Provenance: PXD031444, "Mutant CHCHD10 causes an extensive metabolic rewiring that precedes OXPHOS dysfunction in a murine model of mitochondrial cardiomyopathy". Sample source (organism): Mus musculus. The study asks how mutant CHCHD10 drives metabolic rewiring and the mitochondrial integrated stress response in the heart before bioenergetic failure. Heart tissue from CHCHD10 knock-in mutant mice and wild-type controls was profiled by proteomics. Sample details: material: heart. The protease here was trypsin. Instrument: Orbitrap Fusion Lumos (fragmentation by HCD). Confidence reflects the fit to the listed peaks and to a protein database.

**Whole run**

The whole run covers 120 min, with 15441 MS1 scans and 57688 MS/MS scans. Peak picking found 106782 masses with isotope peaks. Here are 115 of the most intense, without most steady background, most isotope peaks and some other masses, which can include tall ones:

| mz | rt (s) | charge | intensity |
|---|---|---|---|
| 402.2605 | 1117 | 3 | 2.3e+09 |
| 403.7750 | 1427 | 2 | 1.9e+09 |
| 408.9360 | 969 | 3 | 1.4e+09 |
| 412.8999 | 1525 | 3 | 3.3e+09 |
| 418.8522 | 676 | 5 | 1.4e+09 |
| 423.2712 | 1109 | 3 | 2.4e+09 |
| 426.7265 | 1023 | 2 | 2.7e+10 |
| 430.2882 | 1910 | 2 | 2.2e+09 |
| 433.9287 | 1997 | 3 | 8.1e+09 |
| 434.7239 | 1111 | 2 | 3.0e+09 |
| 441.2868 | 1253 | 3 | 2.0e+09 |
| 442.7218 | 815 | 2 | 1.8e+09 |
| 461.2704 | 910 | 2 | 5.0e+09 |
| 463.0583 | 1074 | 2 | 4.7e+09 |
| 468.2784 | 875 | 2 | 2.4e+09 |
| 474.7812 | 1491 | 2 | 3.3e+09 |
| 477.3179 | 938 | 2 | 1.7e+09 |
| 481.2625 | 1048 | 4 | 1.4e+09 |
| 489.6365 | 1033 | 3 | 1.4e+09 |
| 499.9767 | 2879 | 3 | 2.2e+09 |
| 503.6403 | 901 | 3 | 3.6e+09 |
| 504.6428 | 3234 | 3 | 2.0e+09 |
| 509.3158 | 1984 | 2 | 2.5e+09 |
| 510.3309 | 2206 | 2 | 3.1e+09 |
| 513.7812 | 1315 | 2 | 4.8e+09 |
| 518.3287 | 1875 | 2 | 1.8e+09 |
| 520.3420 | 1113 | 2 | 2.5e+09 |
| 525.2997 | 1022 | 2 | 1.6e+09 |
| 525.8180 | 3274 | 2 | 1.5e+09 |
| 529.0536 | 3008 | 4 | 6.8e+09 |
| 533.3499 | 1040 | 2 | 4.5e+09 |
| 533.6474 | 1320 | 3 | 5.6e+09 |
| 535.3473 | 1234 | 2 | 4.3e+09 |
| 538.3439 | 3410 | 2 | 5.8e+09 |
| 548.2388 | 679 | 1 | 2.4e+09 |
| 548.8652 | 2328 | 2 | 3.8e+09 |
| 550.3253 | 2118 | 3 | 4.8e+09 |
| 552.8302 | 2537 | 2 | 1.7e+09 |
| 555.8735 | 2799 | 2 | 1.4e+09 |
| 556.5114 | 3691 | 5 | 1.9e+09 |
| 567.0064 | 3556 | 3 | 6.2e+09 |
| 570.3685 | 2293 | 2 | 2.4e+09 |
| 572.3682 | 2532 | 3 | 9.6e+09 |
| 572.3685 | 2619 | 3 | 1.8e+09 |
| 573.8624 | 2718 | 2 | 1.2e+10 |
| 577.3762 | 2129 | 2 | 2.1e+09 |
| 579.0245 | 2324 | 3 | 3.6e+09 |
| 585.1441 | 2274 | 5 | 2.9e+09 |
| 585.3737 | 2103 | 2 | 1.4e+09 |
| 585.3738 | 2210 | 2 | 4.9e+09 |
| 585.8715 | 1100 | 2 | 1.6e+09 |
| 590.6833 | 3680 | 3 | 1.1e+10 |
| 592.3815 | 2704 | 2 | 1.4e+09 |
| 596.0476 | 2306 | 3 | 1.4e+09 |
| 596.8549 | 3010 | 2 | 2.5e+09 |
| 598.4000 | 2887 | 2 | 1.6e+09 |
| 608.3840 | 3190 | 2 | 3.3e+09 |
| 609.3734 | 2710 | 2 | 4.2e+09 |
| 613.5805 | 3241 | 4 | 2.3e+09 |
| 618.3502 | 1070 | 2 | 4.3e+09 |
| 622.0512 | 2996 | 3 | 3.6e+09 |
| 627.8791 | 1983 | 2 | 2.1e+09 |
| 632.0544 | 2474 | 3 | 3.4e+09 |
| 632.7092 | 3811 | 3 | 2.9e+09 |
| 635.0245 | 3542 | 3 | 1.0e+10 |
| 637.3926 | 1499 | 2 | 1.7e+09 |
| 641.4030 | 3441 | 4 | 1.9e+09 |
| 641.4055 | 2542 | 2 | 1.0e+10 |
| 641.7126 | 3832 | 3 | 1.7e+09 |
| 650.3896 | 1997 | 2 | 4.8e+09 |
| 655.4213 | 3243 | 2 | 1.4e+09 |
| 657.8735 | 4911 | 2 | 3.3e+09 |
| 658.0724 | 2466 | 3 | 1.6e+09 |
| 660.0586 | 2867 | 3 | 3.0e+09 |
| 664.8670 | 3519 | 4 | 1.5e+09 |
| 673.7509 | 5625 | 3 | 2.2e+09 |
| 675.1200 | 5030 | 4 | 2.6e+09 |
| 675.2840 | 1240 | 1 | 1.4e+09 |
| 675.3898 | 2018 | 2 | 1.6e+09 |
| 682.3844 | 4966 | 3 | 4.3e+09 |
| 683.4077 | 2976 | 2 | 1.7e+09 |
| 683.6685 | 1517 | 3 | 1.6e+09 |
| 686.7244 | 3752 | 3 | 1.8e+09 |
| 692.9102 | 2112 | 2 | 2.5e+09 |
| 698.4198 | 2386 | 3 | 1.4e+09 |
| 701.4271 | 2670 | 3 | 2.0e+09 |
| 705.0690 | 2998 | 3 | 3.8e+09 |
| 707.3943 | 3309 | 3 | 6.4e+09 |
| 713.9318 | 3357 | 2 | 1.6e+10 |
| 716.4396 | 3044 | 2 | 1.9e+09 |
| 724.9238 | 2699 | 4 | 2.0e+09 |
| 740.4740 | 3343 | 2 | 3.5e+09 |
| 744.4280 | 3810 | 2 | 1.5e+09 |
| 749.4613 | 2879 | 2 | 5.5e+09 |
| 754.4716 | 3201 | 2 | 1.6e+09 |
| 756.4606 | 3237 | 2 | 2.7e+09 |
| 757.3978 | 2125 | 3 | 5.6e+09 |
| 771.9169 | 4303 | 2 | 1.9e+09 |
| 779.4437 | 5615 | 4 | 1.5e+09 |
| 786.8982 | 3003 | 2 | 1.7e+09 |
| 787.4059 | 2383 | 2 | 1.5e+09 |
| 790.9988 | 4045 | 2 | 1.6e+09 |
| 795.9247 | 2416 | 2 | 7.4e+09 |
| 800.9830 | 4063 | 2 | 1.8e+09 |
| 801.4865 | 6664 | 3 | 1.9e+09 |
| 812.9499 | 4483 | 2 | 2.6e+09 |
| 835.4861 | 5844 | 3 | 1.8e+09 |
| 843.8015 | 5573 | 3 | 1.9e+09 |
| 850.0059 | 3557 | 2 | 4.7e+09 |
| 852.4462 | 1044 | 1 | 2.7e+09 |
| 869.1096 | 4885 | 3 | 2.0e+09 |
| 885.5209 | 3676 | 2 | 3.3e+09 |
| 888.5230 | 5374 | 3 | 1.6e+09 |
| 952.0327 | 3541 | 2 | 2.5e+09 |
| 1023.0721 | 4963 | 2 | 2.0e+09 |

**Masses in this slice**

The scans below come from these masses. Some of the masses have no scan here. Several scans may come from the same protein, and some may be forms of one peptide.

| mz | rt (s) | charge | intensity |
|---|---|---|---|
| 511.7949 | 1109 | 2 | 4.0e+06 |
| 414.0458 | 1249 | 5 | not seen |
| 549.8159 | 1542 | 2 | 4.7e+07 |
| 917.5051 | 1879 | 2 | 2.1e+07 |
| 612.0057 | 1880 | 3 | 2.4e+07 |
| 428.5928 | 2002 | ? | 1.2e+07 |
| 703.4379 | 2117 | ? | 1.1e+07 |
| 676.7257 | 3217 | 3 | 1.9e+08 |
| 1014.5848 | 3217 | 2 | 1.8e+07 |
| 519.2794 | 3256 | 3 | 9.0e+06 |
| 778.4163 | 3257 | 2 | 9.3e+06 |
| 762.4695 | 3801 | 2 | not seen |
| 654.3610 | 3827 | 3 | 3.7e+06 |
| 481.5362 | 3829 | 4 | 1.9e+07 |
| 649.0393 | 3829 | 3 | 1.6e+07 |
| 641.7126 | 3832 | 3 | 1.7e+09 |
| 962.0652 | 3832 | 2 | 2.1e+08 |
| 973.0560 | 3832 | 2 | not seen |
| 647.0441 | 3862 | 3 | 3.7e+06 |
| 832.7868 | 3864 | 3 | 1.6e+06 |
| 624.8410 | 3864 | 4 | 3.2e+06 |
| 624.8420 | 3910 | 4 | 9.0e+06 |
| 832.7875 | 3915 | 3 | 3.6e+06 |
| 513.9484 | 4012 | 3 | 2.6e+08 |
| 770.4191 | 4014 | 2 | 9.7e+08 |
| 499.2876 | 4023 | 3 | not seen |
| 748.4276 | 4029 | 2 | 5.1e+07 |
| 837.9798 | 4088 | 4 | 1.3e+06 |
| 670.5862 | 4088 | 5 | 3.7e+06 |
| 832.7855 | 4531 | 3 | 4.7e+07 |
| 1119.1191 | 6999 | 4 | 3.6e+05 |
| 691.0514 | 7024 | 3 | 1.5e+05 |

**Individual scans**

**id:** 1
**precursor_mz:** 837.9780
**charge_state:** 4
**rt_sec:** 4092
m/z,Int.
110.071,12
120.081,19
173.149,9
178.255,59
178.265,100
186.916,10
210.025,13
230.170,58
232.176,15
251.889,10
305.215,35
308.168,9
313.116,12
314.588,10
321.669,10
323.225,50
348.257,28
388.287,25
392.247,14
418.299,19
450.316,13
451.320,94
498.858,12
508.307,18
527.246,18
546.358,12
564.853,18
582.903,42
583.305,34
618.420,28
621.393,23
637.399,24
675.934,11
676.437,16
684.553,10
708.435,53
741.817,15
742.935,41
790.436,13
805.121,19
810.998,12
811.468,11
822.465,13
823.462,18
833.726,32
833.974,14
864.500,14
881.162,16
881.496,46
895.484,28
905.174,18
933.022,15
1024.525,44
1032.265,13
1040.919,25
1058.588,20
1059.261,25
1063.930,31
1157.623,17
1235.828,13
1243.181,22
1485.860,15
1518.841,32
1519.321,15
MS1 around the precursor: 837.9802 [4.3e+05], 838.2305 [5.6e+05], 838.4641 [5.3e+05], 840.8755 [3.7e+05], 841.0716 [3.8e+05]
Call: (+304.21)-YDK(+304.21)LLQDHTK(+304.21)EELDAWK(+304.21) - near certain
From: von Willebrand factor A domain-containing protein 8 (Vwa8, Q8CC88)
Peak assignments: y1+ 451.320; y3+ 708.435; b14+++ isotope 881.496; b7++ 742.935; cleaved tag 305.215; b2+ 583.305; prec-NH3++++ 833.726; y2+ 637.399; b5++ 621.393; b12+++ 805.121; b3++ 508.307; b4++ 564.853; y4+ 823.462; b14+++ 881.162; y10++ 933.022; prec-NH3++++ isotope 833.974; y9++ 864.500; H immonium 110.071; b8++ 811.468

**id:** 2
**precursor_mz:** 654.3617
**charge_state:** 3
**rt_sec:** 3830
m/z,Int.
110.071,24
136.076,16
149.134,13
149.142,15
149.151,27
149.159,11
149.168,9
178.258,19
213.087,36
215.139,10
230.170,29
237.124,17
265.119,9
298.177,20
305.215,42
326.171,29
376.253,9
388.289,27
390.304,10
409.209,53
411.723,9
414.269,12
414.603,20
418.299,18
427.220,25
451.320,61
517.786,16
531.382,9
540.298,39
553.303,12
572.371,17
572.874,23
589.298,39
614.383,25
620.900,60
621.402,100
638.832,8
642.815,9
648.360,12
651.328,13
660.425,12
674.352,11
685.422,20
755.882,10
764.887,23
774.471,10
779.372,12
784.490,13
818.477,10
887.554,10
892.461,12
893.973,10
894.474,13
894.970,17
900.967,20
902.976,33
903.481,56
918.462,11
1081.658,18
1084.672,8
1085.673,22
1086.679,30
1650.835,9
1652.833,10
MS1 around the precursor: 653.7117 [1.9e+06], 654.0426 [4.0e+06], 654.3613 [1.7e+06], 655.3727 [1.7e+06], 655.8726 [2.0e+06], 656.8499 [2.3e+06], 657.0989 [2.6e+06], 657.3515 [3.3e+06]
Call: (+304.21)-IIENLHDVAYK(+304.21) + a calcium ion in place of two protons (+37.947 Da) (site open) - very likely
From: Cytochrome b-c1 complex subunit 2, mitochondrial (Uqcrc2, Q9DB77)
Peak assignments: y1+ 451.320; cleaved tag 305.215; b7++ 589.298; y2+ 614.383; H immonium 110.071; y3+ 685.422; b1+ 418.299; Y immonium 136.076; y8++ 651.328; y4+ 784.490; b3+ 660.425; prec-H2O+++ 648.360; b9++ 674.352; b4+ 774.471; b5+ 887.554; a1+ 390.304; b10++ 755.882; b2+ 531.382; y8-NH3++ 642.815; b8++ 638.832

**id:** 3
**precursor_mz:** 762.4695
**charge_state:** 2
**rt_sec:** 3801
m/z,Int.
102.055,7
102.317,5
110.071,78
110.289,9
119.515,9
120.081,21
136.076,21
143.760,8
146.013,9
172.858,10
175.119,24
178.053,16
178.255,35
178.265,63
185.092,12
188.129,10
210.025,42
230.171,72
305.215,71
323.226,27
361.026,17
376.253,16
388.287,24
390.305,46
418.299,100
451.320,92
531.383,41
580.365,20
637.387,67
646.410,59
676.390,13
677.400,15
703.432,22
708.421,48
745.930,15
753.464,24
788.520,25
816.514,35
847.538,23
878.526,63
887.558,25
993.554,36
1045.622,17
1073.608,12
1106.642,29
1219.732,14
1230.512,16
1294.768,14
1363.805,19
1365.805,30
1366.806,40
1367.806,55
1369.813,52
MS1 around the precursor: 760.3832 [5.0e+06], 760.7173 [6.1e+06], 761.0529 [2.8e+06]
Call: (+304.21)-IIDGLAGEK(+304.21) - near certain
From: von Willebrand factor A domain-containing protein 8 (Vwa8, Q8CC88)
Peak assignments: b1+ 418.299; y1+ 451.320; cleaved tag 305.215; y3+ 637.387; y6+ 878.526; b3+ 646.410; y4+ 708.421; a1+ 390.305; b2+ 531.383; y7+ 993.554; b5+ 816.514; y8+ 1106.642; b6+ 887.558; a5+ 788.520; prec-H2O++ 753.464; b4+ 703.432; y2+ 580.365; a8+ 1045.622; b8+ 1073.608; E immonium 102.055

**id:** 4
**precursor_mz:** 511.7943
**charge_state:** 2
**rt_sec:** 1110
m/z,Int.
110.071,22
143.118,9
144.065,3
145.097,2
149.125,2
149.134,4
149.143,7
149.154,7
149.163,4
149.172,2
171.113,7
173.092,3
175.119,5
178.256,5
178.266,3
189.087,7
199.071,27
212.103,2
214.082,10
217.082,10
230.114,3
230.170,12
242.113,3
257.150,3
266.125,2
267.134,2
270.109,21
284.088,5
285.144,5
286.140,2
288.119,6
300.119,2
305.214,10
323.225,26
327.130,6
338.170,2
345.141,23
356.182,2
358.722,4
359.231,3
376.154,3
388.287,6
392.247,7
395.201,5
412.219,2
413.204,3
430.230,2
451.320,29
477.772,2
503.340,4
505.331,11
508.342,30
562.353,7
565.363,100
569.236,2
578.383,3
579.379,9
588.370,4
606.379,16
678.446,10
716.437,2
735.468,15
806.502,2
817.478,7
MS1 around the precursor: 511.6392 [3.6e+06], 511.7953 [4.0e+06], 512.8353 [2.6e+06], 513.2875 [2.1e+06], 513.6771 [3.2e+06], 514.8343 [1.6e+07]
Call: DTAGLGGK(+304.21) - near certain
From: von Willebrand factor A domain-containing protein 8 (Vwa8, Q8CC88)
Peak assignments: y3+ 565.363; y2+ 508.342; y1+ 451.320; b2-H2O+ 199.071; b4+ 345.141; b3-H2O+ 270.109; y5+ 735.468; b2+ 217.082; cleaved tag 305.214; y4+ 678.446; internal-GL-CO 143.118; internal-GL 171.113; a2+ 189.087; b4-H2O+ 327.130; b3+ 288.119; internal-TA 173.092; internal-TAG 230.114; internal-TA-CO 145.097; y6+ 806.502; internal-TAG-H2O 212.103

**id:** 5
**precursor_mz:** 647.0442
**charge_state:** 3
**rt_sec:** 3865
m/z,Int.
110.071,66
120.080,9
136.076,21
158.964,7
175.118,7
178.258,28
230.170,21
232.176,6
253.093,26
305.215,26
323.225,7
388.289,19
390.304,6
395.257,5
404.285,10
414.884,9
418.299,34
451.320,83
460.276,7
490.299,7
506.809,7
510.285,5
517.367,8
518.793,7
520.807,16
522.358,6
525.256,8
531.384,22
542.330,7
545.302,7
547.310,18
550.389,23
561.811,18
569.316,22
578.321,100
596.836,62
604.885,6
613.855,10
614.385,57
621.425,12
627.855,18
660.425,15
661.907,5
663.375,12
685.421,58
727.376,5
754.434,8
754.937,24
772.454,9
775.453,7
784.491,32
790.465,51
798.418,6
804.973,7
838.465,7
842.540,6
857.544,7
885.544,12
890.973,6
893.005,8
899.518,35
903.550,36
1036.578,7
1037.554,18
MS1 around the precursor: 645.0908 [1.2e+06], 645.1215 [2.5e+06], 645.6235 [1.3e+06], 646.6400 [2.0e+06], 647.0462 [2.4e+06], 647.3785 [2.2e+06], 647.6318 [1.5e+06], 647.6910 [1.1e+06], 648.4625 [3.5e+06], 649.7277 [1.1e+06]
Call: no reliable match

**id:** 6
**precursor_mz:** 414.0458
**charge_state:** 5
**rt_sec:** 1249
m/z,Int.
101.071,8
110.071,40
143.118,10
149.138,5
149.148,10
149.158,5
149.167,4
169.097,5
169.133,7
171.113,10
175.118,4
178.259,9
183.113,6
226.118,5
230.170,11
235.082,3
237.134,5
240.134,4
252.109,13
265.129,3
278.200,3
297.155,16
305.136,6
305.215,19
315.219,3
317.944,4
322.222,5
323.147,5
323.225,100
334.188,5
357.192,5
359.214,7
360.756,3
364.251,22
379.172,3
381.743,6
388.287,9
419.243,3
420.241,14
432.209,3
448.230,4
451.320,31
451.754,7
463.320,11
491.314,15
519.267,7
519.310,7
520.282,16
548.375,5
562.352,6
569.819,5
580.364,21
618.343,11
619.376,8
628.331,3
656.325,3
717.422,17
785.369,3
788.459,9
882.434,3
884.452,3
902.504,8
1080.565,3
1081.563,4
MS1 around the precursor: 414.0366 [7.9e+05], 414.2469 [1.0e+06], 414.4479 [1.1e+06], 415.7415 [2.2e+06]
Call: (+304.21)-IGAVSVPVHNAHEK(+304.21) - near certain
From: von Willebrand factor A domain-containing protein 8 (Vwa8, Q8CC88)
Peak assignments: H immonium 110.071; y1+ 451.320; y2+ 580.364; cleaved tag 305.215; y3+ 717.422; y6++ 520.282; y8++ 618.343; y4+ 788.459; y5+ 902.504; y5++ 451.754; y3++ 359.214; internal-PVHNA 519.267; y2-H2O+ 562.352; internal-PVH 334.188; internal-HNA 323.147; y7++ 569.819; internal-PVHN 448.230; internal-PVHNAH 656.325

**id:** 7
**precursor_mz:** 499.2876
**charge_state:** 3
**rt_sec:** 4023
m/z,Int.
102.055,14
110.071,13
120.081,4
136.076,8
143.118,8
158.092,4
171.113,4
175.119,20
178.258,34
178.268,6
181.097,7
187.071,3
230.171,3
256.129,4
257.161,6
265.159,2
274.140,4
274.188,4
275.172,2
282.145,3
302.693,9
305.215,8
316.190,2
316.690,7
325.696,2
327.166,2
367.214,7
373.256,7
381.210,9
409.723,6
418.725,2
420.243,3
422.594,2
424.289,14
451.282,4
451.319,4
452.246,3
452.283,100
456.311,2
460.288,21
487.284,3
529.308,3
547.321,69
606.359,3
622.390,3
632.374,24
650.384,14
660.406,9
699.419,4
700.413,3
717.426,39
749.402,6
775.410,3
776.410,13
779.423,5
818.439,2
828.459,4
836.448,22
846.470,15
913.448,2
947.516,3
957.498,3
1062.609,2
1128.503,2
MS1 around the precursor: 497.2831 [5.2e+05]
Call: (+304.21)-FPTEGLSSVVR - near certain
From: von Willebrand factor A domain-containing protein 8 (Vwa8, Q8CC88)
Peak assignments: b1+ 452.283; y5+ 547.321; y7+ 717.426; b3-H2O+ 632.374; b5+ 836.448; y4+ 460.288; y1+ 175.119; y8+ 846.470; b3+ 650.384; E immonium 102.055; a1+ 424.289; y6+ 660.406; cleaved tag 305.215; internal-GL-CO 143.118; y3+ 373.256; y2-NH3+ 257.161; b4+ 779.423; internal-SSV-H2O 256.129; y8-H2O+ 828.459; F immonium 120.081; y2+ 274.188; y1-NH3+ 158.092; internal-SSV 274.140; internal-GL 171.113; y7-H2O+ 699.419; y9+ 947.516; y5-H2O+ 529.308; a3+ 622.390; internal-EG 187.071; b5-H2O+ 818.439; y5-H2O++ 265.159

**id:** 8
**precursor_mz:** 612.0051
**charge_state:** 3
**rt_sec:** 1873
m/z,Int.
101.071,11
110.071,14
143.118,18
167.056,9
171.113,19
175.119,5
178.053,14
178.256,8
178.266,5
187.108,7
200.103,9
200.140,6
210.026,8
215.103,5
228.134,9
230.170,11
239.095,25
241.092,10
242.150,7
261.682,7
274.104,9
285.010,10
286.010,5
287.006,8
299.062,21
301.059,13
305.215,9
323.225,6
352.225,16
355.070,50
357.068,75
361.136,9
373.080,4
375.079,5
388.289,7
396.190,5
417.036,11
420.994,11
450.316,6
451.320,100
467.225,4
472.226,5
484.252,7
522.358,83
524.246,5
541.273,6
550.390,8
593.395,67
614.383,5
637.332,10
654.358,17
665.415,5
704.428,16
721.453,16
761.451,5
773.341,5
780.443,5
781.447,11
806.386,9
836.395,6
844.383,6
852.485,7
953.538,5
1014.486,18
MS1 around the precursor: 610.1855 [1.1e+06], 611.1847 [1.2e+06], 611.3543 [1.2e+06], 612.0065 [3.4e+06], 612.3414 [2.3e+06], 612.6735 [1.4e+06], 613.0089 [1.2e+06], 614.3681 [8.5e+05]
Call: AVAQGNLSSADVQAAK(+304.21) - near certain
From: Cytochrome b-c1 complex subunit 2, mitochondrial (Uqcrc2, Q9DB77)
Peak assignments: y1+ 451.320; y2+ 522.358; y3+ 593.395; b2+ 171.113; b11+ 1014.486; a2+ 143.118; b7+ 654.358; y4+ 721.453; y4-NH3+ 704.428; Q immonium 101.071; b7-NH3+ 637.332; internal-AQ 200.103; cleaved tag 305.215; internal-SSAD 361.136; internal-NL 228.134; internal-SAD 274.104; internal-DV-CO 187.108; y2++ 261.682; b3+ 242.150; b6+ 541.273; internal-NL-CO 200.140; internal-DV 215.103; b6-NH3+ 524.246

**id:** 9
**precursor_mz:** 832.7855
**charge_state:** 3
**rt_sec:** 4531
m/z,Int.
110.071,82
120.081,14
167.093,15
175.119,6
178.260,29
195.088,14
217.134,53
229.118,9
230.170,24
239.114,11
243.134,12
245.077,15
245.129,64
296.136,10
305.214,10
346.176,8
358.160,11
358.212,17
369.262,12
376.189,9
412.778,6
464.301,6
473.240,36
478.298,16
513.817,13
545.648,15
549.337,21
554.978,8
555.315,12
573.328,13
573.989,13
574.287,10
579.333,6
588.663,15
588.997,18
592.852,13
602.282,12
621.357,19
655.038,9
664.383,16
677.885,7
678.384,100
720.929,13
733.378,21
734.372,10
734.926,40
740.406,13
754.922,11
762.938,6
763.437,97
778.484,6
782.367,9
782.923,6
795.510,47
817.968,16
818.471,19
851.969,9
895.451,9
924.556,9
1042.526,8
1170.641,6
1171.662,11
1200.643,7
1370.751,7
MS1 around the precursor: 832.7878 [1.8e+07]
Call: (+304.21)-K(+304.21)SMAASGNLGHTPFLDEL - near certain
From: Cytochrome b-c1 complex subunit 2, mitochondrial (Uqcrc2, Q9DB77)
Peak assignments: b8++ 678.384; b10++ 763.437; H immonium 110.071; internal-PF 245.129; internal-PF-CO 217.134; b9++ 734.926; internal-PFLD 473.240; y6+ 733.378; b5++ 549.337; b7++ 621.357; internal-PFL 358.212; b3++ 478.298; internal-DE 245.077; internal-GH-CO 167.093; F immonium 120.081; internal-GH 195.088; b6++ 592.852; b4++ 513.817; y2-H2O+ 243.134; internal-PFLDE 602.282; b1++ 369.262; internal-HT 239.114; b10-NH3++ 754.922; y3-H2O+ 358.160; internal-GHT 296.136; cleaved tag 305.214; internal-FLD 376.189; internal-LD 229.118; internal-TPF 346.176; b2++ 412.778
Probable second peptide in the scan: (+304.21)-C(+57.02)STELFVK(+304.21)EPPVLITR/3 at m/z 833.15, with y1+ 175.119; b4+ 782.367; y7+ 795.510; b5+ 895.451; y8+ 924.556; b6+ 1042.526

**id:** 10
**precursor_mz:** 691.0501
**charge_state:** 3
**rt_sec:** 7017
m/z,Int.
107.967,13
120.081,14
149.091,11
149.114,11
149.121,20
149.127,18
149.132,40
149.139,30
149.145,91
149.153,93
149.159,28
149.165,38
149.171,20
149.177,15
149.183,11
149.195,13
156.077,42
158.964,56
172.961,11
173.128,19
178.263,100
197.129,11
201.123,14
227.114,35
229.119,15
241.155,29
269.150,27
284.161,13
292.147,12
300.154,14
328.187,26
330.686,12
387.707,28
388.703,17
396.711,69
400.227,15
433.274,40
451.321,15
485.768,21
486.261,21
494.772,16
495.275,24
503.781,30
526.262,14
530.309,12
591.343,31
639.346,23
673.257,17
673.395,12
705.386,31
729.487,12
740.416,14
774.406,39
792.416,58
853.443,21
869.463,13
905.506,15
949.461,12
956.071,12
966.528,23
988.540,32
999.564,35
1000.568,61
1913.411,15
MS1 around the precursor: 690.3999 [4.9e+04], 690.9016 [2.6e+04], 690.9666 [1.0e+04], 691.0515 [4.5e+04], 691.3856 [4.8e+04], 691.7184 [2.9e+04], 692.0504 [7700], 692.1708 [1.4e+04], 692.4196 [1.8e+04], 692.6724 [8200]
Call: (+304.21)-QTGNSLTVLDVLEGLAH - near certain
From: von Willebrand factor A domain-containing protein 8 (Vwa8, Q8CC88)
Peak assignments: b5+ 792.416; y1+ 156.077; b1+ 433.274; b5-H2O+ 774.406; y2+ 227.114; b7-H2O+ 988.540; b4+ 705.386; b3+ 591.343; internal-VLD 328.187; y6+ 639.346; y9+ 966.528; y8+ 853.443; b6+ 905.506; internal-LEG 300.154; y5+ 526.262

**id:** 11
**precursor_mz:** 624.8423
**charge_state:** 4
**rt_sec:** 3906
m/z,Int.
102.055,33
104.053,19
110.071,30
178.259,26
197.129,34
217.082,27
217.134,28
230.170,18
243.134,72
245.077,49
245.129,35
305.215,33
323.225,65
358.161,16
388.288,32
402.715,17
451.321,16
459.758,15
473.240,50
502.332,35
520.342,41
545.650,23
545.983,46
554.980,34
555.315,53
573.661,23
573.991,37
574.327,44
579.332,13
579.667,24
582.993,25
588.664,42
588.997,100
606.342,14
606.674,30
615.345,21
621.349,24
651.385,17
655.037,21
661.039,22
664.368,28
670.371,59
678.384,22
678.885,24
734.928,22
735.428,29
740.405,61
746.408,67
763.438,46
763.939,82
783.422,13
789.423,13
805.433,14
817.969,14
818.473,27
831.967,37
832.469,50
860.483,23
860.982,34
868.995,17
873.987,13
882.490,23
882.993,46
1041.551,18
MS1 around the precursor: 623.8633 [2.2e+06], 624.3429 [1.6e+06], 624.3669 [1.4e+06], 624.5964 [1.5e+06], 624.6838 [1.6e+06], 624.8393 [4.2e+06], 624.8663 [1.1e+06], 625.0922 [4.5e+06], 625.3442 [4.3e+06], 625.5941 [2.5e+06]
The same neutral mass as scan 9, at another charge, but 10 min earlier. The peaks in common include scan 9's b8++, b9++ and b10++.
Call: (+304.21)-K(+304.21)SMAASGNLGHTPFLDEL - very likely
From: Cytochrome b-c1 complex subunit 2, mitochondrial (Uqcrc2, Q9DB77)
Peak assignments: b10++ isotope 763.939; y2-H2O+ 243.134; b11+++ isotope 555.315; b11++ isotope 832.469; b12++ isotope 882.993; b10++ 763.438; b12+++ 588.664; b11++ 831.967; b11+++ 554.980; E immonium 102.055; cleaved tag 305.215; H immonium 110.071; b9++ isotope 735.428; b8++ isotope 678.885; b12++ 882.490; b9++ 734.928; b8++ 678.384; M immonium 104.053; y3-H2O+ 358.161

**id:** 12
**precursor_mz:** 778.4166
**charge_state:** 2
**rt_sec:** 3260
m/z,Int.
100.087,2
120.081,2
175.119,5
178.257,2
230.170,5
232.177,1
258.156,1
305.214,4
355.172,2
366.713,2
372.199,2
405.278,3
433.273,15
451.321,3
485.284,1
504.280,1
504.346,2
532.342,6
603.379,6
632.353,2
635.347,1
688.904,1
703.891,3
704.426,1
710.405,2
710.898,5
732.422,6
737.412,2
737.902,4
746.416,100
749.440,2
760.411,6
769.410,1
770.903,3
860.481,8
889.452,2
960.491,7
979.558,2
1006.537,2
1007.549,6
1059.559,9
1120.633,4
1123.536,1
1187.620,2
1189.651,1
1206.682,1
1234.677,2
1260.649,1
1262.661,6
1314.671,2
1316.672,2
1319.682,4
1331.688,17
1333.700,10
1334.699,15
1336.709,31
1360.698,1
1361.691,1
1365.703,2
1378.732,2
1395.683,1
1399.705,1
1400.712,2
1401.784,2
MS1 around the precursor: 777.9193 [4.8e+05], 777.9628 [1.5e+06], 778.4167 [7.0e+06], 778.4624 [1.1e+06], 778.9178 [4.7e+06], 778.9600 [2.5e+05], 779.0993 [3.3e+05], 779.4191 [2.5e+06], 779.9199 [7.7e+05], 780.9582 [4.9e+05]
Call: (+304.21)-QVAEQFLNM(+15.99)R - near certain
From: Cytochrome b-c1 complex subunit 2, mitochondrial (Uqcrc2, Q9DB77)
Peak assignments: prec-CH4SO++ 746.416; b1+ 433.273; y9-CH4SO+ 1059.559; b5+ 860.481; y8-CH4SO+ 960.491; b2+ 532.342; b4+ 732.422; b3+ 603.379; y6-CH4SO+ 760.411; b6+ 1007.549; y1+ 175.119; b7+ 1120.633; cleaved tag 305.214; a1+ 405.278; a2+ 504.346; y5-CH4SO+ 632.353; F immonium 120.081; y7-CH4SO+ 889.452; b8+ 1234.677; a6+ 979.558; y3-CH4SO+ 372.199; a8+ 1206.682; y4-CH4SO+ 485.284; a4+ 704.426; y2-CH4SO+ 258.156; prec-H2O++ 769.410

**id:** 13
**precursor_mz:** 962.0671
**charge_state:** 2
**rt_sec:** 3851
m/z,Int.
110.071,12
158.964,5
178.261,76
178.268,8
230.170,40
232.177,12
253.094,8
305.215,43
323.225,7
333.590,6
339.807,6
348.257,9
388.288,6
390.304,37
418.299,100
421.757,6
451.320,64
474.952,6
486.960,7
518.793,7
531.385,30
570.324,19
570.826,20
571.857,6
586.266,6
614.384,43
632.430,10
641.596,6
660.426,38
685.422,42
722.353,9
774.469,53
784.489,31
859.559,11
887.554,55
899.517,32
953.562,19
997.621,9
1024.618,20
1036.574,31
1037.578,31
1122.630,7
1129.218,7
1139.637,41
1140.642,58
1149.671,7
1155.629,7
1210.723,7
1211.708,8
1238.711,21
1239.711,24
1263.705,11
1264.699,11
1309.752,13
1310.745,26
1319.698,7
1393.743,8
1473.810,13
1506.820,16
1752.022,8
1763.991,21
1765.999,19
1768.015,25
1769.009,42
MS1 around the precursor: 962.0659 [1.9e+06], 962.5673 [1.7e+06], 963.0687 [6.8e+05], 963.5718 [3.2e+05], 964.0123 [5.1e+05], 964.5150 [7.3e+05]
Compared with scan 2, this peptide measures about 37.94 Da lighter. The peaks in common include that scan's b2+, b3+, b4+, b5+, y1+, y2+, y3+ and y4+. Moved by the same mass, divided by the ion's charge: scan 2's b7++ to 570.324.
Call: (+304.21)-IIENLHDVAYK(+304.21) - near certain
From: Cytochrome b-c1 complex subunit 2, mitochondrial (Uqcrc2, Q9DB77)
Peak assignments: b1+ 418.299; y1+ 451.320; b5+ 887.554; b4+ 774.469; y2+ 614.384; cleaved tag 305.215; y3+ 685.422; b7+ 1139.637; b3+ 660.426; a1+ 390.304; y5+ 899.517; y6+ isotope 1037.578; y4+ 784.489; y6+ 1036.574; b2+ 531.385; b8+ isotope 1239.711; b8+ 1238.711; b6+ 1024.618; b7++ isotope 570.826; b7++ 570.324; b9+ 1309.752; H immonium 110.071; a5+ 859.559; y8+ isotope 1264.699; y8+ 1263.705; a3+ 632.430; internal-HD 253.094; y7+ 1149.671; y6++ 518.793

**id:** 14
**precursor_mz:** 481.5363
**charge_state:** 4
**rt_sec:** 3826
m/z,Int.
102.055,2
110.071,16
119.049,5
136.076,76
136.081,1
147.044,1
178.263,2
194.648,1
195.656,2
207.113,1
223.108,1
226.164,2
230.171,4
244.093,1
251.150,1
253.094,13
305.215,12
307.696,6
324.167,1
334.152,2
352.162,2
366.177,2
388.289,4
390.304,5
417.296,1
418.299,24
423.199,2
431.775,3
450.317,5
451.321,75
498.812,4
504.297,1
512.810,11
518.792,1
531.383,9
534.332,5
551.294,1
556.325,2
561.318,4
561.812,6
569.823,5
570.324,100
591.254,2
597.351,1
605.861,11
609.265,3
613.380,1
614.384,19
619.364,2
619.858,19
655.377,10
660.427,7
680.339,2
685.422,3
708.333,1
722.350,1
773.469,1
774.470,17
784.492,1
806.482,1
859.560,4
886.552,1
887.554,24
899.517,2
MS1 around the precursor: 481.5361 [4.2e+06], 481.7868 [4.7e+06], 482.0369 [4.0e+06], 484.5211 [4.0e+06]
Same neutral mass as scan 13, at another charge and at about the same time. Shared peaks include that scan's b5+, b7++, y1+, y2+, y3+, y4+, y5+ and y6++.
Call: (+304.21)-IIENLHDVAYK(+304.21) - near certain
From: Cytochrome b-c1 complex subunit 2, mitochondrial (Uqcrc2, Q9DB77)
Peak assignments: b7++ 570.324; Y immonium 136.076; y1+ 451.321; b5+ 887.554; b1+ 418.299; y2+ 614.384; b8++ 619.858; b4+ 774.470; H immonium 110.071; internal-HD 253.094; cleaved tag 305.215; b6++ 512.810; b9++ 655.377; b2+ 531.383; b3+ 660.427; b7-NH3++ 561.812; y2++ 307.696; a1+ 390.304; b7-H2O++ 561.318; a5+ 859.560; y3+ 685.422; internal-HDV 352.162; internal-LHD 366.177; internal-HDVA 423.199; E immonium 102.055; y5+ 899.517; y1++ 226.164; y6++ 518.792; y4+ 784.492; internal-LH 251.150; internal-EN 244.093; b6-NH3++ 504.297

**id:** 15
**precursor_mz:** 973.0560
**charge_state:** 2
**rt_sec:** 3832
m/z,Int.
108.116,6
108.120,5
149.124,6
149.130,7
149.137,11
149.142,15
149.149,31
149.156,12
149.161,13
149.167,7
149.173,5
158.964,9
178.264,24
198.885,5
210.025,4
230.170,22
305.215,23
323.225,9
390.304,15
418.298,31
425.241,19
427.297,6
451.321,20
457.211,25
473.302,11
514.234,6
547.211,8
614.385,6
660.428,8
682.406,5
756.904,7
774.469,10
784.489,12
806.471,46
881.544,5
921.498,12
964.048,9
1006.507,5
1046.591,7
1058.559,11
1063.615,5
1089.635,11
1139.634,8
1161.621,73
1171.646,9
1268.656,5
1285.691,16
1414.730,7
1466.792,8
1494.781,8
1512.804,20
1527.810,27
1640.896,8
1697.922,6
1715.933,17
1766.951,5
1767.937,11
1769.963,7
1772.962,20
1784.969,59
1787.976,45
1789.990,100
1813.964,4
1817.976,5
Relative to scan 13, the neutral mass is about 21.98 Da heavier. Shared peaks include scan 13's b1+, b3+, b4+, y1+, y2+ and y4+. Shifted by that mass: that scan's b7+ to 1161.621, y5+ to 921.498, y6+ to 1058.559, y7+ to 1171.646, y8+ to 1285.691.
Call: (+304.21)-IIENLHDVAYK(+304.21) with a sodium ion in place of a proton (+21.982 Da); the site is not settled - very likely
From: Cytochrome b-c1 complex subunit 2, mitochondrial (Uqcrc2, Q9DB77)
Peak assignments: b7+ 1161.621; b1+ 418.298; y10+ 1527.810; cleaved tag 305.215; y1+ 451.321; y8+ 1285.691; a1+ 390.304; y4+ 784.489; y5+ 921.498; y6+ 1058.559; b4+ 774.469; prec-H2O++ 964.048; y7+ 1171.646; a10+ 1466.792; b10+ 1494.781; b3+ 660.428; y9+ 1414.730; y2+ 614.385; y8-NH3+ 1268.656

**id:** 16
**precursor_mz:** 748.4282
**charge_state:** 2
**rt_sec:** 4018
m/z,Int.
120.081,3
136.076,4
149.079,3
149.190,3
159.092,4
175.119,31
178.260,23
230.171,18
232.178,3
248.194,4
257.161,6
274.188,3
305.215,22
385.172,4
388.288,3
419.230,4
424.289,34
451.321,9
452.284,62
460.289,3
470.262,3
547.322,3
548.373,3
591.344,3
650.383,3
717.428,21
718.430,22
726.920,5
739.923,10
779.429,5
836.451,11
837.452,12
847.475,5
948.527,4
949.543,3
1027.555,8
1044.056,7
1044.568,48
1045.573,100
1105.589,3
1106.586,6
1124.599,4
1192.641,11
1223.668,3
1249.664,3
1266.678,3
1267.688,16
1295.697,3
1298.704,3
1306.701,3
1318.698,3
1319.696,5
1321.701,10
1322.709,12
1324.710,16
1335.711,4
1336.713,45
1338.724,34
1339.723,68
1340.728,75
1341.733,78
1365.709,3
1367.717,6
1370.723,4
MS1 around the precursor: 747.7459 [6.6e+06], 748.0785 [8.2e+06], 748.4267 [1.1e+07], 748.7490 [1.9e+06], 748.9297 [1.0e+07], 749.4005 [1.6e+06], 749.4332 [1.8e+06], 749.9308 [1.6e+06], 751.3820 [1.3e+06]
Same neutral mass as scan 7, in a different charge state and at about the same time. Shared peaks include that scan's b3+, b4+, b5+, y1+, y2+, y4+, y5+ and y7+.
Call: (+304.21)-FPTEGLSSVVR - near certain
From: von Willebrand factor A domain-containing protein 8 (Vwa8, Q8CC88)
Peak assignments: b1+ 452.284; y10+ 1044.568; a1+ 424.289; y1+ 175.119; cleaved tag 305.215; y7+ 717.428; b5+ 836.451; y2-NH3+ 257.161; b4+ 779.429; internal-PTEG 385.172; F immonium 120.081; y4+ 460.289; b6+ 949.543; b8-H2O+ 1105.589; y2+ 274.188; b3+ 650.383; y5+ 547.322

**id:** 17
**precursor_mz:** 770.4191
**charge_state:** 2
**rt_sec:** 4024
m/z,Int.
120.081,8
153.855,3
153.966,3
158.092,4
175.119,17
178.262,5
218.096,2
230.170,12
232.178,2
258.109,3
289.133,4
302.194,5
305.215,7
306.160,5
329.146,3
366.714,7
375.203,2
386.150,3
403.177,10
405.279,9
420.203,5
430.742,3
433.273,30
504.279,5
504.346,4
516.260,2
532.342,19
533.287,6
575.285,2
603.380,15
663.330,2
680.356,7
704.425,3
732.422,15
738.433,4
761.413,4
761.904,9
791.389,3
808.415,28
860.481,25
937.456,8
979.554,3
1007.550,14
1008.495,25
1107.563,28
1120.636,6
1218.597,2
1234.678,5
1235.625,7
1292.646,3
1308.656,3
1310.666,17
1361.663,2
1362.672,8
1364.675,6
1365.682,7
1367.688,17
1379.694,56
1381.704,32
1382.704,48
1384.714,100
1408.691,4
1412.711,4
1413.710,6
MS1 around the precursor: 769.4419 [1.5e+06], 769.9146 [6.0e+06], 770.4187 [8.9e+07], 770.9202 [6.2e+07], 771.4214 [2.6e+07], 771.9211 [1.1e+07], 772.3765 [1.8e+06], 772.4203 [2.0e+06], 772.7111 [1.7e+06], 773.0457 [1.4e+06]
Compared with scan 12, the neutral mass is about 16.00 Da lighter. Shared peaks include scan 12's b2+, b3+, b4+, b5+, b6+, b7+, b8+ and y1+.
Call: (+304.21)-QVAEQFLNMR - near certain
From: Cytochrome b-c1 complex subunit 2, mitochondrial (Uqcrc2, Q9DB77)
Peak assignments: b1+ 433.273; y6+ 808.415; y9+ 1107.563; y8+ 1008.495; b5+ 860.481; b2+ 532.342; y1+ 175.119; b3+ 603.380; b4+ 732.422; b6+ 1007.550; y3-NH3+ 403.177; prec-NH3++ 761.904; a1+ 405.279; F immonium 120.081; y7+ 937.456; y5+ 680.356; cleaved tag 305.215; b7+ 1120.636; y4+ 533.287; y2+ 306.160; y3+ 420.203; b8+ 1234.678; a2+ 504.346; y2-NH3+ 289.133; y1-NH3+ 158.092; prec-H2O++ 761.413; internal-AEQ 329.146; y6-NH3+ 791.389; a6+ 979.554; internal-EQ 258.109; a4+ 704.425; y4-NH3+ 516.260; internal-FLN 375.203; y5-NH3+ 663.330

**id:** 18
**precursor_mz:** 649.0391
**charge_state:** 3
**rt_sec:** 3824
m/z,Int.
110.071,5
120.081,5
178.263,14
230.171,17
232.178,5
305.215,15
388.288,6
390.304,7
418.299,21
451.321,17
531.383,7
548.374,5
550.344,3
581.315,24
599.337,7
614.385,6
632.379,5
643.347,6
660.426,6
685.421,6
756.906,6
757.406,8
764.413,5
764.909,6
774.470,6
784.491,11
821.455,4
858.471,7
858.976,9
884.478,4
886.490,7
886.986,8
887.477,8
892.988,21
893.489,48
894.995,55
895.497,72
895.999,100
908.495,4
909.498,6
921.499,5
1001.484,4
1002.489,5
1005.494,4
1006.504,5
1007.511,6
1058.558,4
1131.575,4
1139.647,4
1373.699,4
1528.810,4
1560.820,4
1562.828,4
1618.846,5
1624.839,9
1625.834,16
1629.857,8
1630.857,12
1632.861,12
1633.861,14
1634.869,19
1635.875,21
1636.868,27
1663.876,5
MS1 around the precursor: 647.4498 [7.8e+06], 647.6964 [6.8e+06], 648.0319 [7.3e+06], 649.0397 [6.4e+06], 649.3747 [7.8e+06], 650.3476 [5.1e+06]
The same neutral mass as scan 15, in a different charge state and at about the same time. Shared peaks include scan 15's b1+, b3+, b4+, y1+, y2+, y4+, y5+ and y6+.
Call: (+304.21)-IIENLHDVAYK(+304.21) plus a sodium ion in place of a proton (+21.982 Da), site not determined - very likely
From: Cytochrome b-c1 complex subunit 2, mitochondrial (Uqcrc2, Q9DB77)
Peak assignments: b7++ 581.315; b1+ 418.299; y1+ 451.321; cleaved tag 305.215; y4+ 784.491; a1+ 390.304; b2+ 531.383; y10++ isotope 764.909; b3+ 660.426; y2+ 614.385; y3+ 685.421; y8++ 643.347; b4+ 774.470; y5+ 921.499; y10++ 764.413; H immonium 110.071; y6+ 1058.558

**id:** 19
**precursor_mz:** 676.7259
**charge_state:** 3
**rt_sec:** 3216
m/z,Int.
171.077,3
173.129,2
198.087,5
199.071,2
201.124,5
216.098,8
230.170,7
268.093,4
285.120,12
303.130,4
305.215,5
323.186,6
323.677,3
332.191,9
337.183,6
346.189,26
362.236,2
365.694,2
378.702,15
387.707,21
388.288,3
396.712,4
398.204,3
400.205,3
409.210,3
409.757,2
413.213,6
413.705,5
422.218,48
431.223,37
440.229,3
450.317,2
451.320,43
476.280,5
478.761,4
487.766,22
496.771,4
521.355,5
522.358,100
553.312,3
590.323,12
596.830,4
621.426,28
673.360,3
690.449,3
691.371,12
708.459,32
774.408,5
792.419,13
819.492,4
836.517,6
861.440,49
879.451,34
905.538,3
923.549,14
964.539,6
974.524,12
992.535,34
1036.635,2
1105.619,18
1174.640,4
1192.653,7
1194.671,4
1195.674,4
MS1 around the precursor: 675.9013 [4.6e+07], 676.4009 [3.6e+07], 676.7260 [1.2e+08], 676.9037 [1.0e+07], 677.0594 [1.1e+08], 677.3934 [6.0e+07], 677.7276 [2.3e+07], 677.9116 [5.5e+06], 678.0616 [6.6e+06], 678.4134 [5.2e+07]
Call: (+304.21)-GNNTTSLLSQSVAK(+304.21) - near certain
From: Cytochrome b-c1 complex subunit 2, mitochondrial (Uqcrc2, Q9DB77)
Peak assignments: y2+ 522.358; b6-H2O+ 861.440; y1+ 451.320; b6+ 879.451; b7+ 992.535; y4+ 708.459; y3+ 621.426; b8+ 1105.619; y6+ 923.549; b5+ 792.419; b3+ 590.323; b4+ 691.371; internal-SQS-H2O 285.120; b7-H2O+ 974.524; internal-NT 216.098; b9+ 1192.653; a7+ 964.539; y5+ 836.517; internal-SL 201.124; internal-NT-H2O 198.087; cleaved tag 305.215; b2+ 476.280; b5-H2O+ 774.408; y5-NH3+ 819.492; internal-SQS 303.130; b9-H2O+ 1174.640; b4-H2O+ 673.360; y6-H2O+ 905.538; y4-H2O+ 690.449; y7+ 1036.635; internal-SL-CO 173.129; y5-H2O++ 409.757; b1+ 362.236

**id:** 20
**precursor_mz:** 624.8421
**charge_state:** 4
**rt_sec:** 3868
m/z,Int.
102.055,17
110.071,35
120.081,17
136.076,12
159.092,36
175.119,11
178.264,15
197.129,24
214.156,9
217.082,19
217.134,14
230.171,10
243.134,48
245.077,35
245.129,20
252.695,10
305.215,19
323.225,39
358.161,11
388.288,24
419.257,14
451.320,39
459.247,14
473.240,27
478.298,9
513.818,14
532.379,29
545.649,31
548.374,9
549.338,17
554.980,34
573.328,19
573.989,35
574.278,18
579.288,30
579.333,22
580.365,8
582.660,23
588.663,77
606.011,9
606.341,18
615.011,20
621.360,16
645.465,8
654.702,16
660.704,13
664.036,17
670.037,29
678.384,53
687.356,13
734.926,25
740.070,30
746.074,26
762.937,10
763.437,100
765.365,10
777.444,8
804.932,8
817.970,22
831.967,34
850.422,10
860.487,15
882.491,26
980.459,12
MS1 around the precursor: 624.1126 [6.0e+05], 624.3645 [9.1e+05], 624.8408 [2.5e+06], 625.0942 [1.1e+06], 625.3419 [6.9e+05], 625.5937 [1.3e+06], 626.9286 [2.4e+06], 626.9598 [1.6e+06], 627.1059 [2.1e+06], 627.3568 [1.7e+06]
The same precursor as scan 11. Recurring here: scan 11's b8++, b9++, b10++, b11++, b11+++, b12++ and b12+++.
Call: (+304.21)-K(+304.21)SMAASGNLGHTPFLDEL - near certain
From: Cytochrome b-c1 complex subunit 2, mitochondrial (Uqcrc2, Q9DB77)
Peak assignments: b10++ 763.437; b12+++ 588.663; b8++ 678.384; y2-H2O+ 243.134; H immonium 110.071; b11++ 831.967; b11+++ 554.980; b14+++ 670.037; internal-PFLD 473.240; b16+++ 746.074; b12++ 882.491; b9++ 734.926; cleaved tag 305.215; F immonium 120.081; b5++ 549.338; E immonium 102.055; b7++ 621.360; b4++ 513.818; y3-H2O+ 358.161; b3++ 478.298

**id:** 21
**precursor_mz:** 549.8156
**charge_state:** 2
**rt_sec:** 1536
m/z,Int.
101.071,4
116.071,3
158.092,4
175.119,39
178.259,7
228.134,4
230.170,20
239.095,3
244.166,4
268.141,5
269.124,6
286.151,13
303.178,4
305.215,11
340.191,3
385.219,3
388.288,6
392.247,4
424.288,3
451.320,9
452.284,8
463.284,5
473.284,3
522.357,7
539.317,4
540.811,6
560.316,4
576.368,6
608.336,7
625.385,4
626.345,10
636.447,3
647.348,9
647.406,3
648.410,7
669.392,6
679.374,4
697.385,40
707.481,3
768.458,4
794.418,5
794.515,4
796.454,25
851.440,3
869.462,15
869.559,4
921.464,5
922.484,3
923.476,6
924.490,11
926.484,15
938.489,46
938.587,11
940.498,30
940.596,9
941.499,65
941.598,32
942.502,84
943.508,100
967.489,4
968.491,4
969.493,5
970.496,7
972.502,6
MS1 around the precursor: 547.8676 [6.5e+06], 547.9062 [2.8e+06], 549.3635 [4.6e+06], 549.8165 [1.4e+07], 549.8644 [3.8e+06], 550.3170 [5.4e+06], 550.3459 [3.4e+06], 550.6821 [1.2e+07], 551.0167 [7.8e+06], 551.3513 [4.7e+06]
Call: (+304.21)-FSSAVQR - near certain
From: von Willebrand factor A domain-containing protein 8 (Vwa8, Q8CC88)
Peak assignments: b4+ 697.385; y1+ 175.119; b5+ 796.454; y2-NH3+ 286.151; cleaved tag 305.215; b3+ 626.345; y6+ 647.348; b1+ 452.284; b3-H2O+ 608.336; a4+ 669.392; prec-H2O++ 540.811; b4-H2O+ 679.374; y2+ 303.178; a5+ 768.458; y1-NH3+ 158.092; y5+ 560.316; Q immonium 101.071; b2+ 539.317; a1+ 424.288; y4+ 473.284; y3-NH3+ 385.219

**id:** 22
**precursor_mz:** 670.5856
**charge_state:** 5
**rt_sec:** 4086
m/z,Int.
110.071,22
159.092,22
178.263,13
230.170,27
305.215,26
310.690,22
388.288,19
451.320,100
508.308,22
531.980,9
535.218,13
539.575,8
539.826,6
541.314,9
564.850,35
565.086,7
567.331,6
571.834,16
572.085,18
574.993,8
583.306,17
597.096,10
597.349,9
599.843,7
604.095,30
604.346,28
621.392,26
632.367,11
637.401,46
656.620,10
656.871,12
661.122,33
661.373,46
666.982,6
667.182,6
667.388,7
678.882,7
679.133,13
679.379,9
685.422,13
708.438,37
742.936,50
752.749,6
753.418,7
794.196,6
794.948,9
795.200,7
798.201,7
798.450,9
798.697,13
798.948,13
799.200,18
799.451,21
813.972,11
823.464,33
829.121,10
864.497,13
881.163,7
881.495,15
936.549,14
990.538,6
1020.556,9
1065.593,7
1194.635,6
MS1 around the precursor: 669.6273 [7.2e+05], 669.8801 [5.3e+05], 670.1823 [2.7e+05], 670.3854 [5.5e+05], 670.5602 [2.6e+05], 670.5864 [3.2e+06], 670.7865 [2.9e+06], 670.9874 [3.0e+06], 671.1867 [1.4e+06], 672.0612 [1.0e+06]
Same neutral mass as scan 1, at another charge and at about the same time. Recurring here: that scan's b5++, b7++, b14+++, y1+, y2+, y3+, y4+ and y9++.
Call: (+304.21)-YDK(+304.21)LLQDHTK(+304.21)EELDAWK(+304.21) - near certain
From: von Willebrand factor A domain-containing protein 8 (Vwa8, Q8CC88)
Peak assignments: y1+ 451.320; b7++ 742.936; y2+ 637.401; y3+ 708.438; b4++ 564.850; y4+ 823.464; b5++ 621.392; cleaved tag 305.215; b3++ 508.308; H immonium 110.071; W immonium 159.092; y2-NH3++ 310.690; b2+ 583.306; b14+++ isotope 881.495; y5+ 936.549; y9++ 864.497; b6++ 685.422; y8++ 813.972; b8+++ 541.314; b9+++ 574.993; prec-NH3^5 isotope 667.388; b14+++ 881.163; y6+ 1065.593; prec-NH3^5 667.182; y11++ 990.538; y7+ 1194.635; prec-H2O^5 666.982

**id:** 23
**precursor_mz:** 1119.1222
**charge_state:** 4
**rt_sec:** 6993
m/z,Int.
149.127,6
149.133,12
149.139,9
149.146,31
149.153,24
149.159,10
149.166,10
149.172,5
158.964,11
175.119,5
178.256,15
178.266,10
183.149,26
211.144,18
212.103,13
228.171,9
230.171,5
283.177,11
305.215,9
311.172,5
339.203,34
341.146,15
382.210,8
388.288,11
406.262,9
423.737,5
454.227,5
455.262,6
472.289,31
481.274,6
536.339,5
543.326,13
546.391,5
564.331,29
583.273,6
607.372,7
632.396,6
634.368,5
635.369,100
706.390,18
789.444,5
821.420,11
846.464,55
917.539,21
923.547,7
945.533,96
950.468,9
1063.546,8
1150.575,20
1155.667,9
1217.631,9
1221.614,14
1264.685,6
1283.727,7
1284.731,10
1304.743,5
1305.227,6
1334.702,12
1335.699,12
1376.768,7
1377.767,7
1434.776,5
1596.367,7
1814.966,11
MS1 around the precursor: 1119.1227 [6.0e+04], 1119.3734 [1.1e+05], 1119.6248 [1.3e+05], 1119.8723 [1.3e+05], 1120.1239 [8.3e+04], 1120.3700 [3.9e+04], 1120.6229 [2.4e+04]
Call: (+304.21)-TSAAPGGVPLQPQDLEFTK(+304.21)LPNGLVIASLEN(+0.98)YAPLSR - near certain
From: Cytochrome b-c1 complex subunit 2, mitochondrial (Uqcrc2, Q9DB77)
Peak assignments: b4+ 635.369; b8+ 945.533; b7+ 846.464; internal-PLQ 339.203; y4+ 472.289; b3+ 564.331; internal-PL-CO 183.149; a8+ 917.539; y10+ 1150.575; internal-PL 211.144; y6+ 706.390; internal-PQD 341.146; y11+ 1221.614; internal-PN 212.103; y5+ 543.326; y12+ isotope 1335.699; y12+ 1334.702; y17+ 1814.966; y7+ 821.420; b11+ isotope 1284.731; cleaved tag 305.215; y8+ 950.468; b1+ 406.262; b10+ 1155.667; y9+ 1063.546; internal-LPNG 382.210; a4+ 607.372; b11+ 1283.727; internal-PQDLE 583.273; y4-NH3+ 455.262; internal-PNGLV 481.274; internal-PGGV 311.172; b6+ 789.444; y1+ 175.119; a3+ 536.339; y21++ 1304.743; internal-K(+304.21)L 546.391; internal-PQDL 454.227

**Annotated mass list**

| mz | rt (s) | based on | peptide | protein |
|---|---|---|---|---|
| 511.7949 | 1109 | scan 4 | DTAGLGGK(+304.21) | Vwa8 |
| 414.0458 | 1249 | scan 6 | (+304.21)-IGAVSVPVHNAHEK(+304.21) | Vwa8 |
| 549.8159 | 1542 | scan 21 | (+304.21)-FSSAVQR | Vwa8 |
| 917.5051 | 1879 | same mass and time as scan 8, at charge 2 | AVAQGNLSSADVQAAK(+304.21) | Uqcrc2 |
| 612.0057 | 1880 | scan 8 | AVAQGNLSSADVQAAK(+304.21) | Uqcrc2 |
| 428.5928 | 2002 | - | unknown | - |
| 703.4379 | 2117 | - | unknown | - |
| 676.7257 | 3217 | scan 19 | (+304.21)-GNNTTSLLSQSVAK(+304.21) | Uqcrc2 |
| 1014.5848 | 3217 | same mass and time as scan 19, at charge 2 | (+304.21)-GNNTTSLLSQSVAK(+304.21) | Uqcrc2 |
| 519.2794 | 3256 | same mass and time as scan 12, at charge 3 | (+304.21)-QVAEQFLNM(+15.99)R | Uqcrc2 |
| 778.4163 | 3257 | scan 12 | (+304.21)-QVAEQFLNM(+15.99)R | Uqcrc2 |
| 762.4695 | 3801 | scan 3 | (+304.21)-IIDGLAGEK(+304.21) | Vwa8 |
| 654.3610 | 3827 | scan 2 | (+304.21)-IIENLHDVAYK(+304.21) + a calcium ion in place of two protons (+37.947 Da) (site open) | Uqcrc2 |
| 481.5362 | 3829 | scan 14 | (+304.21)-IIENLHDVAYK(+304.21) | Uqcrc2 |
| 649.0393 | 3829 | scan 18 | (+304.21)-IIENLHDVAYK(+304.21) with a sodium ion in place of a proton (+21.982 Da) (unlocalised) | Uqcrc2 |
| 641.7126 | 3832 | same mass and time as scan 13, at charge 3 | (+304.21)-IIENLHDVAYK(+304.21) | Uqcrc2 |
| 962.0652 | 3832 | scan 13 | (+304.21)-IIENLHDVAYK(+304.21) | Uqcrc2 |
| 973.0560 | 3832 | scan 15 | (+304.21)-IIENLHDVAYK(+304.21) and a sodium ion in place of a proton (+21.982 Da), position not fixed by the fragments | Uqcrc2 |
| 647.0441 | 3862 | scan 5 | unknown | - |
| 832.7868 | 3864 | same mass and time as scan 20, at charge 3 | (+304.21)-K(+304.21)SMAASGNLGHTPFLDEL | Uqcrc2 |
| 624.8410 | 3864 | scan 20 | (+304.21)-K(+304.21)SMAASGNLGHTPFLDEL | Uqcrc2 |
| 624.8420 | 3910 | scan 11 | (+304.21)-K(+304.21)SMAASGNLGHTPFLDEL | Uqcrc2 |
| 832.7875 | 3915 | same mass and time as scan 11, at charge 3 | (+304.21)-K(+304.21)SMAASGNLGHTPFLDEL | Uqcrc2 |
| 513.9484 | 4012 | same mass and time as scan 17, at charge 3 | (+304.21)-QVAEQFLNMR | Uqcrc2 |
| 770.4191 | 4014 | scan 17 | (+304.21)-QVAEQFLNMR | Uqcrc2 |
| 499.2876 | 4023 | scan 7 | (+304.21)-FPTEGLSSVVR | Vwa8 |
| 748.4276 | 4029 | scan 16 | (+304.21)-FPTEGLSSVVR | Vwa8 |
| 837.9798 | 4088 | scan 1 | (+304.21)-YDK(+304.21)LLQDHTK(+304.21)EELDAWK(+304.21) | Vwa8 |
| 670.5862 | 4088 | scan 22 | (+304.21)-YDK(+304.21)LLQDHTK(+304.21)EELDAWK(+304.21) | Vwa8 |
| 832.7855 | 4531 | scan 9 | (+304.21)-K(+304.21)SMAASGNLGHTPFLDEL | Uqcrc2 |
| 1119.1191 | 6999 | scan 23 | (+304.21)-TSAAPGGVPLQPQDLEFTK(+304.21)LPNGLVIASLEN(+0.98)YAPLSR | Uqcrc2 |
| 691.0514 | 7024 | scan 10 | (+304.21)-QTGNSLTVLDVLEGLAH | Vwa8 |

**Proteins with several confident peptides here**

- Scans 1, 3, 4, 6, 7, 10, 16, 21 and 22: 7 peptides of von Willebrand factor A domain-containing protein 8 (Vwa8, Q8CC88). These scans cover residues 211-227, 732-745, 989-999, 1244-1260, 1577-1584, 1643-1649 and 1684-1692 of its 1905 residues.
- Scans 2, 8, 9, 11, 12, 13, 14, 15, 17, 18, 19, 20 and 23: 6 peptides of Cytochrome b-c1 complex subunit 2, mitochondrial (Uqcrc2, Q9DB77). These scans cover residues 24-60, 173-183, 232-241, 302-315, 360-375 and 436-453 of its 453 residues.